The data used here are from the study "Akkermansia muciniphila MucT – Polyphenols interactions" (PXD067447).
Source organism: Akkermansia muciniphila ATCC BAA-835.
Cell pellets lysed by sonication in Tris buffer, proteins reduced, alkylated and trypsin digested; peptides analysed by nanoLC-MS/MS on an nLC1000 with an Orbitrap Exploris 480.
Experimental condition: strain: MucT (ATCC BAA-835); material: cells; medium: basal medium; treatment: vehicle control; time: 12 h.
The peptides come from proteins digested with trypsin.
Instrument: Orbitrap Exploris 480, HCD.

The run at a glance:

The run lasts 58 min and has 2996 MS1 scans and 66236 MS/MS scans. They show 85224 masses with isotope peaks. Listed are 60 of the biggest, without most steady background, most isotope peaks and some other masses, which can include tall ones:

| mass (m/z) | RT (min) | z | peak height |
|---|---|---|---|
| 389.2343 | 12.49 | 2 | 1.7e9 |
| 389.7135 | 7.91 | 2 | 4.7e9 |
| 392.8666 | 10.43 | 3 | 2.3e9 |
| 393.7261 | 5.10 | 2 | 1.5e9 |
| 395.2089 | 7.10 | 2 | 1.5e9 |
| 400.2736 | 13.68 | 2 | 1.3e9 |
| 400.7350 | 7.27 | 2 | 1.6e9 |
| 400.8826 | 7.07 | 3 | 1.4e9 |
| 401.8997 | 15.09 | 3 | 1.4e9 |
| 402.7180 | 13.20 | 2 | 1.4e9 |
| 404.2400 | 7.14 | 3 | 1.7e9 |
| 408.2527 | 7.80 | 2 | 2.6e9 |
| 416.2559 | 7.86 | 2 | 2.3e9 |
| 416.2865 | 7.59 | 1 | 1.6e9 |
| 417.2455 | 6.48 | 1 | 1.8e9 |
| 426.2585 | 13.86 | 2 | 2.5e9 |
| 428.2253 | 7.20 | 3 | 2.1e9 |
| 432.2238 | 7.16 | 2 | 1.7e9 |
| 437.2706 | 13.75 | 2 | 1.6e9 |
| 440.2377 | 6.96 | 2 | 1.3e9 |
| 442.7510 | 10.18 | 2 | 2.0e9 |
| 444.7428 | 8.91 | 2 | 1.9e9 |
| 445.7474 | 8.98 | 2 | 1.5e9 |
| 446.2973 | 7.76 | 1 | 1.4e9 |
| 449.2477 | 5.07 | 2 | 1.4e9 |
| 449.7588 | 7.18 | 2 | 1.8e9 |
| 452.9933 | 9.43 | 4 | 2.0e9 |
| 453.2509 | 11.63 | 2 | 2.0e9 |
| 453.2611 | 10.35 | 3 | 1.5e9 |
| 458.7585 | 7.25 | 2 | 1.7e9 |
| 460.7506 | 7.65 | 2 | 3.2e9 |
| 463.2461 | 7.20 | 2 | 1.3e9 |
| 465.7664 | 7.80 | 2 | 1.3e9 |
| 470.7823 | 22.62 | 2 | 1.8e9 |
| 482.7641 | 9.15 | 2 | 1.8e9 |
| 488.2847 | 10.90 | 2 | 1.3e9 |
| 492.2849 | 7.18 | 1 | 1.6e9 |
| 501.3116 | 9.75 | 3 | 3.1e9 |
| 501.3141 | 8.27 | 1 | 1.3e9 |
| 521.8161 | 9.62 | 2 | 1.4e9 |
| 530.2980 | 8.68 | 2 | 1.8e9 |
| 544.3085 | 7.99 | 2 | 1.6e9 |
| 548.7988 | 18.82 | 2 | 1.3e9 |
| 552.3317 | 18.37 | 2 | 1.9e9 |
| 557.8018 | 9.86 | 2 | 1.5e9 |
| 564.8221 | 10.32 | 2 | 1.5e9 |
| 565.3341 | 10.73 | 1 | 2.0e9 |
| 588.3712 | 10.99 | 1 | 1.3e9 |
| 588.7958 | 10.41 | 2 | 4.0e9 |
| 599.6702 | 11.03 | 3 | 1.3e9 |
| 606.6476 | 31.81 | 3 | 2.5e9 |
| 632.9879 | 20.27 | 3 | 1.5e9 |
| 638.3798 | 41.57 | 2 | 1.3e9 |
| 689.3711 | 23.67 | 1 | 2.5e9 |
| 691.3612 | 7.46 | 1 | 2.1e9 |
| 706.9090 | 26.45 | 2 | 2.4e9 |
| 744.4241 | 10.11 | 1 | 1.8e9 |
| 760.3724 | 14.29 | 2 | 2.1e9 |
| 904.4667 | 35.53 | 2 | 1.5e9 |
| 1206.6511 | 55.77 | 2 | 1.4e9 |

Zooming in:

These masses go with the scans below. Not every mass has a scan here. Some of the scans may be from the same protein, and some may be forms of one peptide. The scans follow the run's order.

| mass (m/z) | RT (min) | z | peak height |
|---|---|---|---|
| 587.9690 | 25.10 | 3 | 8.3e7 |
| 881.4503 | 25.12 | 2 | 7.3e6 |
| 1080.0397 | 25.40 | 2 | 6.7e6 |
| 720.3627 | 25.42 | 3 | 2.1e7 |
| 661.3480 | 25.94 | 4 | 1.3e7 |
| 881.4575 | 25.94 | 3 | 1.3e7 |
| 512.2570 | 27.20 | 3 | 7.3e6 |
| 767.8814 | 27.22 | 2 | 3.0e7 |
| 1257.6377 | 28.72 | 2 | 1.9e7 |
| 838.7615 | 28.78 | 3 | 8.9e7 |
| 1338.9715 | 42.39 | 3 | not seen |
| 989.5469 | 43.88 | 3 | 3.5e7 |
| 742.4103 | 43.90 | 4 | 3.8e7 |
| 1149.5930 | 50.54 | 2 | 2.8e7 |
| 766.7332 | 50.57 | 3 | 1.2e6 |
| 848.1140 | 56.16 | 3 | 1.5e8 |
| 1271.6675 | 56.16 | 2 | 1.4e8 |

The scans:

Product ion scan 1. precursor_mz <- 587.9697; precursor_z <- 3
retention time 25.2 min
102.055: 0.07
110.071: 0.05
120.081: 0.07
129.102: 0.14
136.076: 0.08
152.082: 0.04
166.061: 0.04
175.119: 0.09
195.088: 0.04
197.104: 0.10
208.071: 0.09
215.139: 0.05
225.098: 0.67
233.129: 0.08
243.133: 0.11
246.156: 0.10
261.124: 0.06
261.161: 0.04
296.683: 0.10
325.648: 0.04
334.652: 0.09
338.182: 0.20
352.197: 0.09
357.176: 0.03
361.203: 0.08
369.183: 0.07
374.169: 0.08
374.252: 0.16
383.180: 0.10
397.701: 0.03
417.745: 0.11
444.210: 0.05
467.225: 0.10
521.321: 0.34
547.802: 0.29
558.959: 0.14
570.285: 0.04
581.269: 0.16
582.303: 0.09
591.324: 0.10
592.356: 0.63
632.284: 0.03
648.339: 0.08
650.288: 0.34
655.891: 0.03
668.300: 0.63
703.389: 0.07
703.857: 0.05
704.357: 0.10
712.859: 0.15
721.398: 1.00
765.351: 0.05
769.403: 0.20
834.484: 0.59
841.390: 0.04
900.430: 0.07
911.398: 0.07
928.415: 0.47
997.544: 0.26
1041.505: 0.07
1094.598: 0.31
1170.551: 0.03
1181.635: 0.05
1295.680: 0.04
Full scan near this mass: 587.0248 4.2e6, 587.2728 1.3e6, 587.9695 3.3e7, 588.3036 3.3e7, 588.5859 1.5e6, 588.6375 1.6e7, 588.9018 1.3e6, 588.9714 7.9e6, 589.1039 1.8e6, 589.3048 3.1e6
Identified fragments: 102.055 (immonium E), 110.071 (immonium H), 120.081 (immonium F), 136.076 (immonium Y), 175.119 (y(1)), 197.104 (a(2)), 215.139 (int. LE-CO), 225.098 (b(2)), 233.129 (int. PY-CO), 243.133 (int. LE), 246.156 (y(2)), 261.124 (int. PY), 261.161 (y(4)^2), 296.683 (y(5)^2), 325.648 (b(6)-H2O^2), 334.652 (b(6)^2), 338.182 (b(3)), 352.197 (y(6)-H2O^2), 357.176 (int. LEN), 361.203 (y(6)^2), 374.252 (y(3)), 383.180 (b(7)^2), 417.745 (y(7)^2), 444.210 (int. LENS), 467.225 (b(4)), 521.321 (y(4)), 547.802 (y(9)^2), 558.959 (y(14)^3), 581.269 (b(5)), 591.324 (y(10)^2), 592.356 (y(5)), 648.339 (y(11)^2), 650.288 (b(6)-H2O), 668.300 (b(6)), 703.389 (y(6)-H2O), 703.857 (y(12)-H2O^2), 712.859 (y(12)^2), 721.398 (y(6)), 765.351 (b(7)), 769.403 (y(13)^2), 834.484 (y(7)), 911.398 (b(8)-NH3), 928.415 (b(8)), 997.544 (y(8)), 1041.505 (b(9)), 1094.598 (y(9)), 1170.551 (b(10)), 1181.635 (y(10)), 1295.680 (y(11))
Best hit: SHLENSPYLEAFKAR (prob. 0.99)

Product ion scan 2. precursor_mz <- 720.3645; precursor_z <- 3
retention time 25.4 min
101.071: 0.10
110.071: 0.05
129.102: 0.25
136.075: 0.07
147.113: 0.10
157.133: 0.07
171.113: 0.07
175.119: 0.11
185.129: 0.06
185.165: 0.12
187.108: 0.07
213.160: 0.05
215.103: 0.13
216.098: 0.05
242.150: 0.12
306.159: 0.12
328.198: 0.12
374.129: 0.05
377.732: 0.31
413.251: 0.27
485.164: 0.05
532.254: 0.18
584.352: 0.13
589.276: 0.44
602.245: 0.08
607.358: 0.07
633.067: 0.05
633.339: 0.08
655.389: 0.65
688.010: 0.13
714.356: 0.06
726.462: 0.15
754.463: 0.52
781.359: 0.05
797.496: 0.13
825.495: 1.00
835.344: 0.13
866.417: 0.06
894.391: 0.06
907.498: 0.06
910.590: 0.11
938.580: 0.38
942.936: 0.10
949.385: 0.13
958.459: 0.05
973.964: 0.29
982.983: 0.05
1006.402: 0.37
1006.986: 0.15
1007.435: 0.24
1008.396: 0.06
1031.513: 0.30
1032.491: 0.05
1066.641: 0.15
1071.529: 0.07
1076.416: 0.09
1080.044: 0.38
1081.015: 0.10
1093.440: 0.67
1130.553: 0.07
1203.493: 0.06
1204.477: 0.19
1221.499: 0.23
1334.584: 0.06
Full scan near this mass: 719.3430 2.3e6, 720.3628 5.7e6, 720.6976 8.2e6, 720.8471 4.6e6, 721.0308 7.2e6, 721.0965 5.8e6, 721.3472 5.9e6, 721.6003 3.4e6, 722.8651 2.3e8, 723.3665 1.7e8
Identified fragments: 101.071 (immonium Q), 157.133 (int. AL-CO), 171.113 (int. AV), 175.119 (y(1)), 185.129 (int. AL), 185.165 (int. LV-CO), 187.108 (int. VS), 213.160 (int. LV), 216.098 (int. QS), 242.150 (int. LQ), 306.159 (y(2)), 328.198 (b(7)^2), 374.129 (int. SGND), 377.732 (b(8)^2), 413.251 (b(9)^2), 532.254 (y(4)), 584.352 (b(6)), 589.276 (y(5)), 602.245 (y(11)-H2O^2), 655.389 (b(7)), 714.356 (precursor-H2O^3), 726.462 (a(8)), 754.463 (b(8)), 797.496 (a(9)), 825.495 (b(9)), 835.344 (y(7)), 938.580 (b(10)), 949.385 (y(8)), 1006.402 (y(9)), 1066.641 (b(11)), 1076.416 (y(10)-NH3), 1080.044 (precursor^2), 1093.440 (y(10)), 1203.493 (y(11)-H2O), 1204.477 (y(11)-NH3), 1221.499 (y(11)), 1334.584 (y(12))
Best hit: RLVSGAAVALQSGNDMGPEMR (prob. 0.99)

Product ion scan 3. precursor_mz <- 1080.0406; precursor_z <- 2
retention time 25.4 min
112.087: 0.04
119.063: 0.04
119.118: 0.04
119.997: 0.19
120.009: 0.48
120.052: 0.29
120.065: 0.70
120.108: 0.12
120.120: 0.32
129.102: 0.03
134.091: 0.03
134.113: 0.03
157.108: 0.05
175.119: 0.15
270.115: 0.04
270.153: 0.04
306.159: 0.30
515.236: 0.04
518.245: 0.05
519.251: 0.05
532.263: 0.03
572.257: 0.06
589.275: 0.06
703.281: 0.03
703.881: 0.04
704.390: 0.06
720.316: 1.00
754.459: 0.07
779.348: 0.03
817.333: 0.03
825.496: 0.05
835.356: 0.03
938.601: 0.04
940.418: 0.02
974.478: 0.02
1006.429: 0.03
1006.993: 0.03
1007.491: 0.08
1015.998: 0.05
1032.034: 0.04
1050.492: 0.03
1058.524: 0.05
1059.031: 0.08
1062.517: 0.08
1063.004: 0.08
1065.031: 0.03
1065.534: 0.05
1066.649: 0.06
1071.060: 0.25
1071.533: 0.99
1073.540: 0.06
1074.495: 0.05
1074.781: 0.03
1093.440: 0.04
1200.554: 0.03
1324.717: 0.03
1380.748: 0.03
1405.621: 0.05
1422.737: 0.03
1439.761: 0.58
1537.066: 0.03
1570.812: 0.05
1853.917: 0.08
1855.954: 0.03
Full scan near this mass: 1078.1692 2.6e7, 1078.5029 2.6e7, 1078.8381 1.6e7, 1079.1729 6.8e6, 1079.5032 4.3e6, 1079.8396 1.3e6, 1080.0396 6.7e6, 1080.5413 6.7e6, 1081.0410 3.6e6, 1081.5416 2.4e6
The same neutral mass as scan 2, in a different charge state and at about the same time. Recurring here: scan 2's b(9), b(11), y(1), y(2), y(4), y(5), y(7) and y(10).
Identified fragments: 112.087 (immonium R-NH3), 157.108 (y(1)-H2O), 175.119 (y(1)), 306.159 (y(2)), 515.236 (y(4)-NH3), 532.263 (y(4)), 572.257 (y(5)-NH3), 589.275 (y(5)), 703.281 (y(6)-NH3), 720.316 (y(6)), 754.459 (b(8)), 817.333 (y(7)-H2O), 825.496 (b(9)), 835.356 (y(7)), 1066.649 (b(11)), 1071.533 (precursor-NH3^2), 1093.440 (y(10)), 1324.717 (b(14)), 1405.621 (y(13)), 1422.737 (b(15)-NH3), 1439.761 (b(15)), 1570.812 (b(16)), 1853.917 (b(19))
Best hit: RLVSGAAVALQSGNDMGPEMR (prob. 0.90)

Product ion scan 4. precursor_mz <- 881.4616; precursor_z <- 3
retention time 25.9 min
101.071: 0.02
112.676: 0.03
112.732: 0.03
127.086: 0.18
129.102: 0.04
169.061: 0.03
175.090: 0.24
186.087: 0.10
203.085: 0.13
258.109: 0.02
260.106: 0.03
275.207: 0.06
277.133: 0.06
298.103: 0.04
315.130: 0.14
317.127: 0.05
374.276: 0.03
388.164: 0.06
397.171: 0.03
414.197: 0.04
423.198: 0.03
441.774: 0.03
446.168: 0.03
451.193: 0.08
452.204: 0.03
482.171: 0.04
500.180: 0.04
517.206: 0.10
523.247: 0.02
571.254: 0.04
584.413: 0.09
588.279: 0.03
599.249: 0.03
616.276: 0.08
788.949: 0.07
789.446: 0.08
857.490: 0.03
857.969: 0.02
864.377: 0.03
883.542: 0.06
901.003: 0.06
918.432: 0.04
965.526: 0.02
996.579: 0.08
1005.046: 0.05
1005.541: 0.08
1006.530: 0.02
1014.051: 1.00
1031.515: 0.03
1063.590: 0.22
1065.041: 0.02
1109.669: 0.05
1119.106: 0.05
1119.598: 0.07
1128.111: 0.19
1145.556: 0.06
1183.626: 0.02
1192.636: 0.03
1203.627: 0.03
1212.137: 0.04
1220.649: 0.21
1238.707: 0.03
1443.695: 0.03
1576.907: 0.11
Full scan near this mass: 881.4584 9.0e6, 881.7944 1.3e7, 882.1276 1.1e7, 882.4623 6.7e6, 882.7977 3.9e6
Identified fragments: 101.071 (immonium Q), 129.102 (y(1)-H2O), 175.090 (a(2)), 186.087 (int. GQ), 203.085 (b(2)), 258.109 (int. QE), 260.106 (b(3)), 275.207 (y(2)), 315.130 (int. GQE), 317.127 (int. MGQ), 374.276 (y(3)), 388.164 (b(4)), 414.197 (int. GQEV), 441.774 (y(8)^2), 446.168 (int. MGQE), 451.193 (int. PESH), 500.180 (b(5)-NH3), 517.206 (b(5)), 584.413 (y(5)), 588.279 (a(6)), 599.249 (b(6)-NH3), 616.276 (b(6)), 788.949 (y(14)^2), 789.446 (y(14)^2 M+1), 857.490 (y(15)^2), 901.003 (y(16)^2), 965.526 (y(17)^2), 996.579 (y(9)), 1005.046 (y(18)-H2O^2), 1005.541 (y(18)-NH3^2), 1014.051 (y(18)^2), 1063.590 (y(19)^2), 1109.669 (y(10)), 1119.106 (y(20)-H2O^2), 1119.598 (y(20)-NH3^2), 1128.111 (y(20)^2), 1183.626 (y(21)-NH3^2), 1212.137 (y(22)-NH3^2), 1220.649 (y(22)^2), 1238.707 (y(11)), 1576.907 (y(14))
Best hit: AMGQEVPESHPQLELNPSNPLVKK (prob. 0.99)

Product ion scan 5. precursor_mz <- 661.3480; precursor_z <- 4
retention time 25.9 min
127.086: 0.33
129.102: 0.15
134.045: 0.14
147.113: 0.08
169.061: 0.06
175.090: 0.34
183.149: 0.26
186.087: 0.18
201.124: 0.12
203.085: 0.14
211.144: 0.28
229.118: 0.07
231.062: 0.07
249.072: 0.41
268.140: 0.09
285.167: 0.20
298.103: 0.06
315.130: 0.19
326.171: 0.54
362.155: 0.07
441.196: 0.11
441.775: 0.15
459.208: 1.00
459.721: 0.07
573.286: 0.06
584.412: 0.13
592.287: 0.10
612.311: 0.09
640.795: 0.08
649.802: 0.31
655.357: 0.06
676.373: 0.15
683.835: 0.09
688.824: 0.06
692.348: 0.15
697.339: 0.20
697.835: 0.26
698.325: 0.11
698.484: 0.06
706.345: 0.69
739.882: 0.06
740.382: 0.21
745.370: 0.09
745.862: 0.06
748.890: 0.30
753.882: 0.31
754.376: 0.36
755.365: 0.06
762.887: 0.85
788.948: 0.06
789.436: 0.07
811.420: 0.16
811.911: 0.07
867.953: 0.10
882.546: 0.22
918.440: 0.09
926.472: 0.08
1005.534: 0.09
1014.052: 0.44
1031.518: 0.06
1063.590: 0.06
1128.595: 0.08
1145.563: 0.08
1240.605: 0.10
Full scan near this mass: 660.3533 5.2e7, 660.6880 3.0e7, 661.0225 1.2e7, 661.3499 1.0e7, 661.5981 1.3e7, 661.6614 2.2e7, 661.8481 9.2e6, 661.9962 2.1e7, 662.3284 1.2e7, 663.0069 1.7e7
The same neutral mass as scan 4, at another charge and at about the same time. The peaks in common include that scan's b(2), y(5), y(8)^2, y(14)^2, y(18)^2 and y(19)^2.
Identified fragments: 129.102 (y(1)-H2O), 147.113 (y(1)), 175.090 (a(2)), 203.085 (b(2)), 441.775 (y(8)^2), 584.412 (y(5)), 676.373 (y(18)^3), 788.948 (y(14)^2), 882.546 (y(8)), 1005.534 (y(18)-NH3^2), 1014.052 (y(18)^2), 1063.590 (y(19)^2)
Best hit: AMGQEVPESHPQLELNPSNPLVKK (prob. 0.90)
Probable co-eluting peptide: QRPETKADQEDLLPLDD, charge 3, m/z 661.66; its peaks: 134.045 (y(1)), 249.072 (y(2)), 285.167 (b(2)), 362.155 (y(3)), 459.208 (y(4)), 612.311 (b(5)), 926.472 (b(8))

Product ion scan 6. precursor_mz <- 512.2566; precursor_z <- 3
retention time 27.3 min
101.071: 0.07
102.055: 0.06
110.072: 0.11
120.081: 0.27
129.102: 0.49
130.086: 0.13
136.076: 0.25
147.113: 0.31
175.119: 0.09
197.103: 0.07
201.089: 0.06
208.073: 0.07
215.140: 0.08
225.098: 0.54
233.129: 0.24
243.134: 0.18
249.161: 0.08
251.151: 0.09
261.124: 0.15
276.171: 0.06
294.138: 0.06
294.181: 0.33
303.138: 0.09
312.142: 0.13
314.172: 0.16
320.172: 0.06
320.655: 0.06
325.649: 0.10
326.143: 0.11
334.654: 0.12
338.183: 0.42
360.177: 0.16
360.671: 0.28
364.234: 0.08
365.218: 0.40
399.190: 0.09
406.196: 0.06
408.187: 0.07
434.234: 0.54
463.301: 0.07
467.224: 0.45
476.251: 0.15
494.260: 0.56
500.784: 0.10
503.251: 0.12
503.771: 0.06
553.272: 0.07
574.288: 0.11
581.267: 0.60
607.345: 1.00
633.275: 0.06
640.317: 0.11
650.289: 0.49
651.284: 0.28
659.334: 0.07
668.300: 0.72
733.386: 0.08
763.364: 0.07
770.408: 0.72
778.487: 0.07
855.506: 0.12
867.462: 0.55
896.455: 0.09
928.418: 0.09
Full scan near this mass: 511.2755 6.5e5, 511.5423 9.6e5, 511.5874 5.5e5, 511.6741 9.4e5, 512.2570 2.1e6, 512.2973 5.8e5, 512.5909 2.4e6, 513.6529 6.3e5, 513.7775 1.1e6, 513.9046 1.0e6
Relative to scan 1, the neutral mass is about 227.14 Da lighter. The peaks in common include that scan's b(2), b(3), b(4), b(5), b(6), b(6)^2 and b(8). Shifted by that mass: that scan's y(3) to 147.113 (y(1) here), y(4) to 294.181 (y(2) here), y(5) to 365.218 (y(3) here), y(6) to 494.260 (y(4) here), y(7) to 607.345 (y(5) here).
Identified fragments: 102.055 (immonium E), 110.072 (immonium H), 120.081 (immonium F), 129.102 (y(1)-H2O), 130.086 (y(1)-NH3), 136.076 (immonium Y), 147.113 (y(1)), 197.103 (a(2)), 201.089 (int. EA), 215.140 (int. LE-CO), 225.098 (b(2)), 233.129 (int. PY-CO), 243.134 (int. LE), 251.151 (int. HL), 261.124 (int. PY), 276.171 (y(2)-H2O), 294.181 (y(2)), 314.172 (int. LEA), 320.172 (b(3)-H2O), 325.649 (b(6)-H2O^2), 326.143 (b(6)-NH3^2), 334.654 (b(6)^2), 338.183 (b(3)), 365.218 (y(3)), 406.196 (int. YLE), 434.234 (y(7)^2), 467.224 (b(4)), 476.251 (y(4)-H2O), 494.260 (y(4)), 503.251 (int. PYLE), 553.272 (a(5)), 574.288 (int. PYLEA), 581.267 (b(5)), 607.345 (y(5)), 650.289 (b(6)-H2O), 668.300 (b(6)), 770.408 (y(6)), 867.462 (y(7)), 928.418 (b(8))
Best hit: SHLENSPYLEAFK (prob. 0.99)

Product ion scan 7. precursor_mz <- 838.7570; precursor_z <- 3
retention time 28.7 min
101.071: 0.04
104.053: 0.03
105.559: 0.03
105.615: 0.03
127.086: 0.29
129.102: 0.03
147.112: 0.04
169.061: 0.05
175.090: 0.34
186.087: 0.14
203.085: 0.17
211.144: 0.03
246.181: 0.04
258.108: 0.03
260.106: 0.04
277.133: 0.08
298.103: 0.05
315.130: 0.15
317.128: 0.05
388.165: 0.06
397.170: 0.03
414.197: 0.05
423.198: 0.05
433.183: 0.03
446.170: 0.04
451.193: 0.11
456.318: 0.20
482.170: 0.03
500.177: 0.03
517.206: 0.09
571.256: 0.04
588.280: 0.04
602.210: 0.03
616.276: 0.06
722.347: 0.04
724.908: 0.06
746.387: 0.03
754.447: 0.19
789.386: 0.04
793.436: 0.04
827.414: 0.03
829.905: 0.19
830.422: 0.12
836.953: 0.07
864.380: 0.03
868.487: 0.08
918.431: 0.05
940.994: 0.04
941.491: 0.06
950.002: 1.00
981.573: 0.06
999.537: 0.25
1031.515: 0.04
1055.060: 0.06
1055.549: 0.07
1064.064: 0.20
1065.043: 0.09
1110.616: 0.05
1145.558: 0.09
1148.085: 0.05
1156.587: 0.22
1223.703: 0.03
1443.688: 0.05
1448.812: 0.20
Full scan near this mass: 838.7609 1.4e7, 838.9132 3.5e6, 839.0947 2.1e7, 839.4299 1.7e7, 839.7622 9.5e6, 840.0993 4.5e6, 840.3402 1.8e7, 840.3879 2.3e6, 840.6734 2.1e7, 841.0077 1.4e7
Relative to scan 5, this peptide measures about 128.11 Da lighter. Recurring here: that scan's b(2) and y(1). Moved by the same mass, divided by the ion's charge: scan 5's y(8) to 754.447 (y(7) here), y(14)^2 to 724.908 (y(13)^2 here), y(18)^2 to 950.002 (y(17)^2 here), y(19)^2 to 999.537 (y(18)^2 here).
Identified fragments: 101.071 (immonium Q), 104.053 (immonium M), 129.102 (y(1)-H2O), 147.112 (y(1)), 175.090 (a(2)), 186.087 (int. GQ), 203.085 (b(2)), 211.144 (int. PL), 246.181 (y(2)), 258.108 (int. QE), 260.106 (b(3)), 315.130 (int. GQE), 317.128 (int. MGQ), 388.165 (b(4)), 414.197 (int. GQEV), 446.170 (int. MGQE), 451.193 (int. PESH), 456.318 (y(4)), 500.177 (b(5)-NH3), 517.206 (b(5)), 588.280 (a(6)), 616.276 (b(6)), 724.908 (y(13)^2), 754.447 (y(7)), 793.436 (y(14)^2), 836.953 (y(15)^2), 868.487 (y(8)), 940.994 (y(17)-H2O^2), 941.491 (y(17)-NH3^2), 950.002 (y(17)^2), 981.573 (y(9)), 999.537 (y(18)^2), 1055.060 (y(19)-H2O^2), 1055.549 (y(19)-NH3^2), 1064.064 (y(19)^2), 1110.616 (y(10)), 1148.085 (y(21)-NH3^2), 1156.587 (y(21)^2), 1223.703 (y(11)), 1448.812 (y(13))
Best hit: AMGQEVPESHPQLELNPSNPLVK (prob. 0.90)

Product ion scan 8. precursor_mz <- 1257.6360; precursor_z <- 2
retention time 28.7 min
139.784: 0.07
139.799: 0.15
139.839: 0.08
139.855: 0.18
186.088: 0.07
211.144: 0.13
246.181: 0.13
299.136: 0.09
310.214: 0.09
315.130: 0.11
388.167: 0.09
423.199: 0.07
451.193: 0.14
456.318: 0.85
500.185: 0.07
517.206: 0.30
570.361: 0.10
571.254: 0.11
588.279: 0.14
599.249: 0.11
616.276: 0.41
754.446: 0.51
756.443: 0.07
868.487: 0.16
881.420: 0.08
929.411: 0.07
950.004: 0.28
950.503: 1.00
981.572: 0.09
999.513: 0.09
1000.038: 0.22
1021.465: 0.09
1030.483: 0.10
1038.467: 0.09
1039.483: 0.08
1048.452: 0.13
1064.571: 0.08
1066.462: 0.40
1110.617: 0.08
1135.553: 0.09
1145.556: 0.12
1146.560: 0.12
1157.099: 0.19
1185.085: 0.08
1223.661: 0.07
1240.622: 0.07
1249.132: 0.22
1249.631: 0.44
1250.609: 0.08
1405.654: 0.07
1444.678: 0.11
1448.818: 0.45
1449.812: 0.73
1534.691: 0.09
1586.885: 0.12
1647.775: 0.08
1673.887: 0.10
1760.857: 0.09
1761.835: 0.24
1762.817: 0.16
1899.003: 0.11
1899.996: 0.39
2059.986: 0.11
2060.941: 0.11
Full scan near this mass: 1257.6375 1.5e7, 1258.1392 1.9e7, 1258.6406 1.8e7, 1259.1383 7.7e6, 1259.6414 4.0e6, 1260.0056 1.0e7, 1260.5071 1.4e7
The same neutral mass as scan 7, in a different charge state and at about the same time. Recurring here: that scan's y(2), y(4), y(7), y(8), y(9), y(10), y(13) and y(17)^2.
Identified fragments: 186.088 (int. GQ), 211.144 (int. PL), 246.181 (y(2)), 299.136 (int. NPS), 310.214 (int. PLV), 315.130 (int. GQE), 388.167 (b(4)), 451.193 (int. PESH), 456.318 (y(4)), 500.185 (b(5)-NH3), 517.206 (b(5)), 570.361 (y(5)), 588.279 (a(6)), 599.249 (b(6)-NH3), 616.276 (b(6)), 754.446 (y(7)), 868.487 (y(8)), 929.411 (b(9)), 950.004 (y(17)^2), 981.572 (y(9)), 1021.465 (b(19)-NH3^2), 1038.467 (a(10)), 1048.452 (b(10)-H2O), 1066.462 (b(10)), 1110.617 (y(10)), 1249.132 (precursor-NH3^2), 1249.631 (precursor-NH3^2 M+1), 1448.818 (y(13)), 1449.812 (y(13) M+1), 1899.003 (y(17))
Best hit: AMGQEVPESHPQLELNPSNPLVK (prob. 0.99)

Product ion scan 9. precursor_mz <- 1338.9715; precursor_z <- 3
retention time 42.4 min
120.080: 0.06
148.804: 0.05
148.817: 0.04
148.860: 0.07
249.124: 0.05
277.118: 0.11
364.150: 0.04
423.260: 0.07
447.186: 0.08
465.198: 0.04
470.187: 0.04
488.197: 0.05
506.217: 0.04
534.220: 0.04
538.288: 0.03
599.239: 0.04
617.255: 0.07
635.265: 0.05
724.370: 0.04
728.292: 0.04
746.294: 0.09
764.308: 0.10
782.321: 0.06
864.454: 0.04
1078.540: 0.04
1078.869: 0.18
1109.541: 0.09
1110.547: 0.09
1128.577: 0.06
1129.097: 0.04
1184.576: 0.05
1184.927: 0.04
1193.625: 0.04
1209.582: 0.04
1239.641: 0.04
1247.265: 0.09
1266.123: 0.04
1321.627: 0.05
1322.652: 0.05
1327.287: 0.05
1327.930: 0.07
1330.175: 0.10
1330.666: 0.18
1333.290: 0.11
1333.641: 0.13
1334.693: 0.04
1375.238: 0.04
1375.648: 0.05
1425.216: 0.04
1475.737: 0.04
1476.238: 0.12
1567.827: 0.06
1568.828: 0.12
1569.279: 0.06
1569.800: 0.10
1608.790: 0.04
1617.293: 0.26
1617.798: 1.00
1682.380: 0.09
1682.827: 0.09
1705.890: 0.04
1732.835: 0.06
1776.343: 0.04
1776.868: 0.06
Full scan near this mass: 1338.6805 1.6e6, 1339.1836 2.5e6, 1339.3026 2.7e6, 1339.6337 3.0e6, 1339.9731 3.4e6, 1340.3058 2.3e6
Identified fragments: 120.080 (immonium F), 249.124 (a(2)), 277.118 (b(2)), 364.150 (b(3)), 447.186 (b(4)-H2O), 465.198 (b(4)), 534.220 (b(5)-H2O), 635.265 (b(6)-H2O), 764.308 (b(7)-H2O), 782.321 (b(7)), 864.454 (y(8)), 1322.652 (y(23)-NH3^2), 1333.290 (precursor-NH3^3), 1425.216 (y(25)^2), 1475.737 (y(26)^2), 1476.238 (y(26)^2 M+1), 1608.790 (y(29)-NH3^2), 1617.293 (y(29)^2)
Best hit: FESTSTEPGETTSFEEYLTRMKEGQTAIYALTGPSR (prob. 0.90)
Probable co-eluting peptide: AQTIIENCVHPDYKNILWDYLK, charge 2, m/z 1338.68; its peaks: 423.260 (y(3)), 538.288 (y(4)), 724.370 (y(5)), 1109.541 (b(10)), 1321.627 (b(12))

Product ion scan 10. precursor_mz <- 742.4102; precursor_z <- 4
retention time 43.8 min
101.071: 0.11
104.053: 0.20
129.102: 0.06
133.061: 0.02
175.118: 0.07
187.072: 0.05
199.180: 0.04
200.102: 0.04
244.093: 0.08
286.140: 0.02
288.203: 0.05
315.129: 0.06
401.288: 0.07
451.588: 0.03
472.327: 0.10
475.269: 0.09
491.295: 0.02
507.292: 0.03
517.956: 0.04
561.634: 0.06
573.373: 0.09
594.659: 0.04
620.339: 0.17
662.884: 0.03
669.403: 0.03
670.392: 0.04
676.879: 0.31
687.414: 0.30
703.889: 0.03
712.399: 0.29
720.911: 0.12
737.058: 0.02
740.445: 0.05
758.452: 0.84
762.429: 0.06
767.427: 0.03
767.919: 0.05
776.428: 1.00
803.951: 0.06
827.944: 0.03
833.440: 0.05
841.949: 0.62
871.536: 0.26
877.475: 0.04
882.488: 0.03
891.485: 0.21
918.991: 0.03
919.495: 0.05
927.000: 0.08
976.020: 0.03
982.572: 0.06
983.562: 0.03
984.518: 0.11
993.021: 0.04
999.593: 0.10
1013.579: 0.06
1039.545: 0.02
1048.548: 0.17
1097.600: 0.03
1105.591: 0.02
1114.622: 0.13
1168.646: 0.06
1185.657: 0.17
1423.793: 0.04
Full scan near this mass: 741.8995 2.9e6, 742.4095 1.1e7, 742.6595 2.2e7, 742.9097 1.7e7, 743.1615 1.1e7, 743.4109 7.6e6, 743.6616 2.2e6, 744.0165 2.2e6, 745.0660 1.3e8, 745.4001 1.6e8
Identified fragments: 101.071 (immonium Q), 104.053 (immonium M), 175.118 (y(1)), 187.072 (int. AD), 200.102 (int. AQ), 244.093 (int. EN), 286.140 (int. VAD), 288.203 (y(2)), 315.129 (int. ADQ), 401.288 (y(3)), 451.588 (b(12)^3), 472.327 (y(4)), 475.269 (b(13)^3), 491.295 (y(9)-H2O^2), 507.292 (b(9)^2), 517.956 (b(14)^3), 561.634 (b(15)^3), 573.373 (y(5)), 594.659 (b(16)^3), 620.339 (b(11)^2), 669.403 (y(6)-H2O), 670.392 (y(6)-NH3), 676.879 (b(12)^2), 687.414 (y(6)), 703.889 (b(13)-NH3^2), 712.399 (b(13)^2), 737.058 (b(20)^3), 740.445 (y(7)-H2O), 758.452 (y(7)), 767.427 (b(14)-H2O^2), 767.919 (b(14)-NH3^2), 776.428 (b(14)^2), 833.440 (b(15)-NH3^2), 841.949 (b(15)^2), 871.536 (y(8)), 891.485 (b(16)^2), 927.000 (b(17)^2), 982.572 (y(9)-NH3), 984.518 (b(18)^2), 999.593 (y(9)), 1013.579 (b(9)), 1039.545 (b(19)-H2O^2), 1048.548 (b(19)^2), 1097.600 (y(10)-NH3), 1114.622 (y(10)), 1185.657 (y(11)), 1423.793 (b(13))
Best hit: KLSALRTENPELAQMVADQIANTALLR (prob. 0.99)

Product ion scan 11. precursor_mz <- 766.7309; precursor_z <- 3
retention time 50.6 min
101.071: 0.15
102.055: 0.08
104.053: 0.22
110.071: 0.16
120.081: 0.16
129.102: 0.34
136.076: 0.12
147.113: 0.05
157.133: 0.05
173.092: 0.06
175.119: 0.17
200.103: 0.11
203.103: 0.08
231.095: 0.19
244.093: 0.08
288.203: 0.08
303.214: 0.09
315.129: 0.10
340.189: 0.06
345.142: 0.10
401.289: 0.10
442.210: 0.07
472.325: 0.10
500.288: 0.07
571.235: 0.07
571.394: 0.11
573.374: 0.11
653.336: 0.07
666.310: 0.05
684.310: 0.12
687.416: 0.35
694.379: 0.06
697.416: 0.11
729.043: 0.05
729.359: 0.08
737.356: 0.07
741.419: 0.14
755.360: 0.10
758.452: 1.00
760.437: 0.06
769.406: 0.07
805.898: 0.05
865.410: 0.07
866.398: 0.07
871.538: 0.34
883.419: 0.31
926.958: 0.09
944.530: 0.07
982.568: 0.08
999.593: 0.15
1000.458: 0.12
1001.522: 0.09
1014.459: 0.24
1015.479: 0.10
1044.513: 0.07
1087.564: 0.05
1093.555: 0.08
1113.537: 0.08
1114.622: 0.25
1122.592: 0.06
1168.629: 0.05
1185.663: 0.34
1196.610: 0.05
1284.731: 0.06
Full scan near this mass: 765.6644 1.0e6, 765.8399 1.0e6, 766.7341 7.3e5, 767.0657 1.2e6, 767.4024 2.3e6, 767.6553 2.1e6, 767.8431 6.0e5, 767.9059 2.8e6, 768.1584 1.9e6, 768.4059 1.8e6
Compared with scan 10, this peptide measures about 668.44 Da lighter. Recurring here: scan 10's y(4), y(5), y(6), y(7), y(8), y(9), y(10) and y(11). Moved by the same mass: scan 10's b(9) to 345.142 (b(3) here), b(13) to 755.360 (b(7) here).
Identified fragments: 101.071 (immonium Q), 102.055 (immonium E), 104.053 (immonium M), 173.092 (int. TA), 175.119 (y(1)), 200.103 (int. AQ), 203.103 (a(2)), 231.095 (b(2)), 244.093 (int. EN), 288.203 (y(2)), 315.129 (int. ADQ), 340.189 (int. PEL), 345.142 (b(3)), 401.289 (y(3)), 472.325 (y(4)), 571.235 (b(5)), 573.374 (y(5)), 666.310 (b(6)-H2O), 687.416 (y(6)), 737.356 (b(7)-H2O), 741.419 (y(7)-NH3), 755.360 (b(7)), 758.452 (y(7)), 865.410 (b(8)-H2O), 866.398 (b(8)-NH3), 871.538 (y(8)), 883.419 (b(8)), 982.568 (y(9)-NH3), 999.593 (y(9)), 1014.459 (b(9)), 1113.537 (b(10)), 1114.622 (y(10)), 1168.629 (y(11)-NH3), 1185.663 (y(11)), 1284.731 (y(12))
Best hit: TENPELAQMVADQIANTALLR (prob. 0.99)

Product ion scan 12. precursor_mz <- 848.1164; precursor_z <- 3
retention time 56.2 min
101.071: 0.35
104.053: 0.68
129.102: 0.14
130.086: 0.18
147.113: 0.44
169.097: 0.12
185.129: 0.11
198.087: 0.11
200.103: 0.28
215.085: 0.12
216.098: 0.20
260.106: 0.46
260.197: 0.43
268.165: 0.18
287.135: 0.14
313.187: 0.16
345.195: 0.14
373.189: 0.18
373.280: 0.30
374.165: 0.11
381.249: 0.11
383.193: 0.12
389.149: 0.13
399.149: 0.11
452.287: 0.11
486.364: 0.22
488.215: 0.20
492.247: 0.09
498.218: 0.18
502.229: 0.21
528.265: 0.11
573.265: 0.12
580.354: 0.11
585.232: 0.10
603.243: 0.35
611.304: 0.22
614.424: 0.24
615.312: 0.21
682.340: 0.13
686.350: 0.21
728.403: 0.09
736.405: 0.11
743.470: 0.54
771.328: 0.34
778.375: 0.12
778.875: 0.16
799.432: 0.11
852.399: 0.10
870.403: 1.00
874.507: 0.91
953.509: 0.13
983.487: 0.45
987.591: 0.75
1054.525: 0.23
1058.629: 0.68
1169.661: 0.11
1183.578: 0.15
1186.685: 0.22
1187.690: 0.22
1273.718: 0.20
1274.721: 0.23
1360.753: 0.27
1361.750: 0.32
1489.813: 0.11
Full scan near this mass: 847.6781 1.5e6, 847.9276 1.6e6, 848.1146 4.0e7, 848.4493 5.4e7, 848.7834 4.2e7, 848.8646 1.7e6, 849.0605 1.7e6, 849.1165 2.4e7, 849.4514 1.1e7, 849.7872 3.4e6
Identified fragments: 101.071 (a(2)), 104.053 (immonium M), 129.102 (y(1)-H2O), 130.086 (y(1)-NH3), 147.113 (y(1)), 169.097 (int. PA), 185.129 (int. LA), 198.087 (int. QS-H2O), 200.103 (int. AQ), 216.098 (int. QS), 260.106 (b(3)), 260.197 (y(2)), 268.165 (int. PAV), 287.135 (int. AQS), 313.187 (int. LAQ), 345.195 (a(4)), 373.189 (b(4)), 373.280 (y(3)), 374.165 (int. AQSS), 381.249 (int. PAVL), 383.193 (int. DPAV), 389.149 (int. MEQ), 399.149 (int. DDPA), 452.287 (int. PAVLA), 486.364 (y(4)), 488.215 (b(5)), 502.229 (int. LMEQ), 585.232 (b(6)-H2O), 603.243 (b(6)), 614.424 (y(5)), 743.470 (y(6)), 771.328 (b(8)), 852.399 (b(9)-H2O), 870.403 (b(9)), 874.507 (y(7)), 983.487 (b(10)), 987.591 (y(8)), 1054.525 (b(11)), 1058.629 (y(9)), 1169.661 (y(10)-NH3), 1186.685 (y(10)), 1187.690 (y(10) M+1), 1273.718 (y(11)), 1274.721 (y(11) M+1), 1360.753 (y(12)), 1361.750 (y(12) M+1)
Best hit: AGMLDDPAVLAQSSQALMEQLLLK (prob. 0.99)

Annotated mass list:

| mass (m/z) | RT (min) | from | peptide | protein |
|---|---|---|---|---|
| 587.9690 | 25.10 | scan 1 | SHLENSPYLEAFKAR | htpG |
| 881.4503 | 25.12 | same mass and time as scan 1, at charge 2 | SHLENSPYLEAFKAR | htpG |
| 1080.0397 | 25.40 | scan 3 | RLVSGAAVALQSGNDMGPEMR | htpG |
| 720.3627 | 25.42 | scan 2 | RLVSGAAVALQSGNDMGPEMR | htpG |
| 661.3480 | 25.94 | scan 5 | AMGQEVPESHPQLELNPSNPLVKK | htpG |
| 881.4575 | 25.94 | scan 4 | AMGQEVPESHPQLELNPSNPLVKK | htpG |
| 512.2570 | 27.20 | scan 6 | SHLENSPYLEAFK | htpG |
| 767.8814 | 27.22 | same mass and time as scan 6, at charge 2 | SHLENSPYLEAFK | htpG |
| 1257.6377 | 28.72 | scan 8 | AMGQEVPESHPQLELNPSNPLVK | htpG |
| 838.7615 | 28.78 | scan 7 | AMGQEVPESHPQLELNPSNPLVK | htpG |
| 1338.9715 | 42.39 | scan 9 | FESTSTEPGETTSFEEYLTRMKEGQTAIYALTGPSR | htpG |
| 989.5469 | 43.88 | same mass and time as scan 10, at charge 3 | KLSALRTENPELAQMVADQIANTALLR | htpG |
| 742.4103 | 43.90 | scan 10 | KLSALRTENPELAQMVADQIANTALLR | htpG |
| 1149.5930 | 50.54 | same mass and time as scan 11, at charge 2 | TENPELAQMVADQIANTALLR | htpG |
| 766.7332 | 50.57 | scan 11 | TENPELAQMVADQIANTALLR | htpG |
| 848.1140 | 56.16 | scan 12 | AGMLDDPAVLAQSSQALMEQLLLK | htpG |
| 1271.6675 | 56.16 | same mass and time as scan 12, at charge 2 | AGMLDDPAVLAQSSQALMEQLLLK | htpG |

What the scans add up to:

- Scans 1, 2, 3, 4, 5, 6, 7, 8, 9, 10, 11 and 12: 9 peptides of Chaperone protein HtpG (htpG, B2UP42). These scans cover residues 389-439, 515-535 and 540-613 of its 613 residues.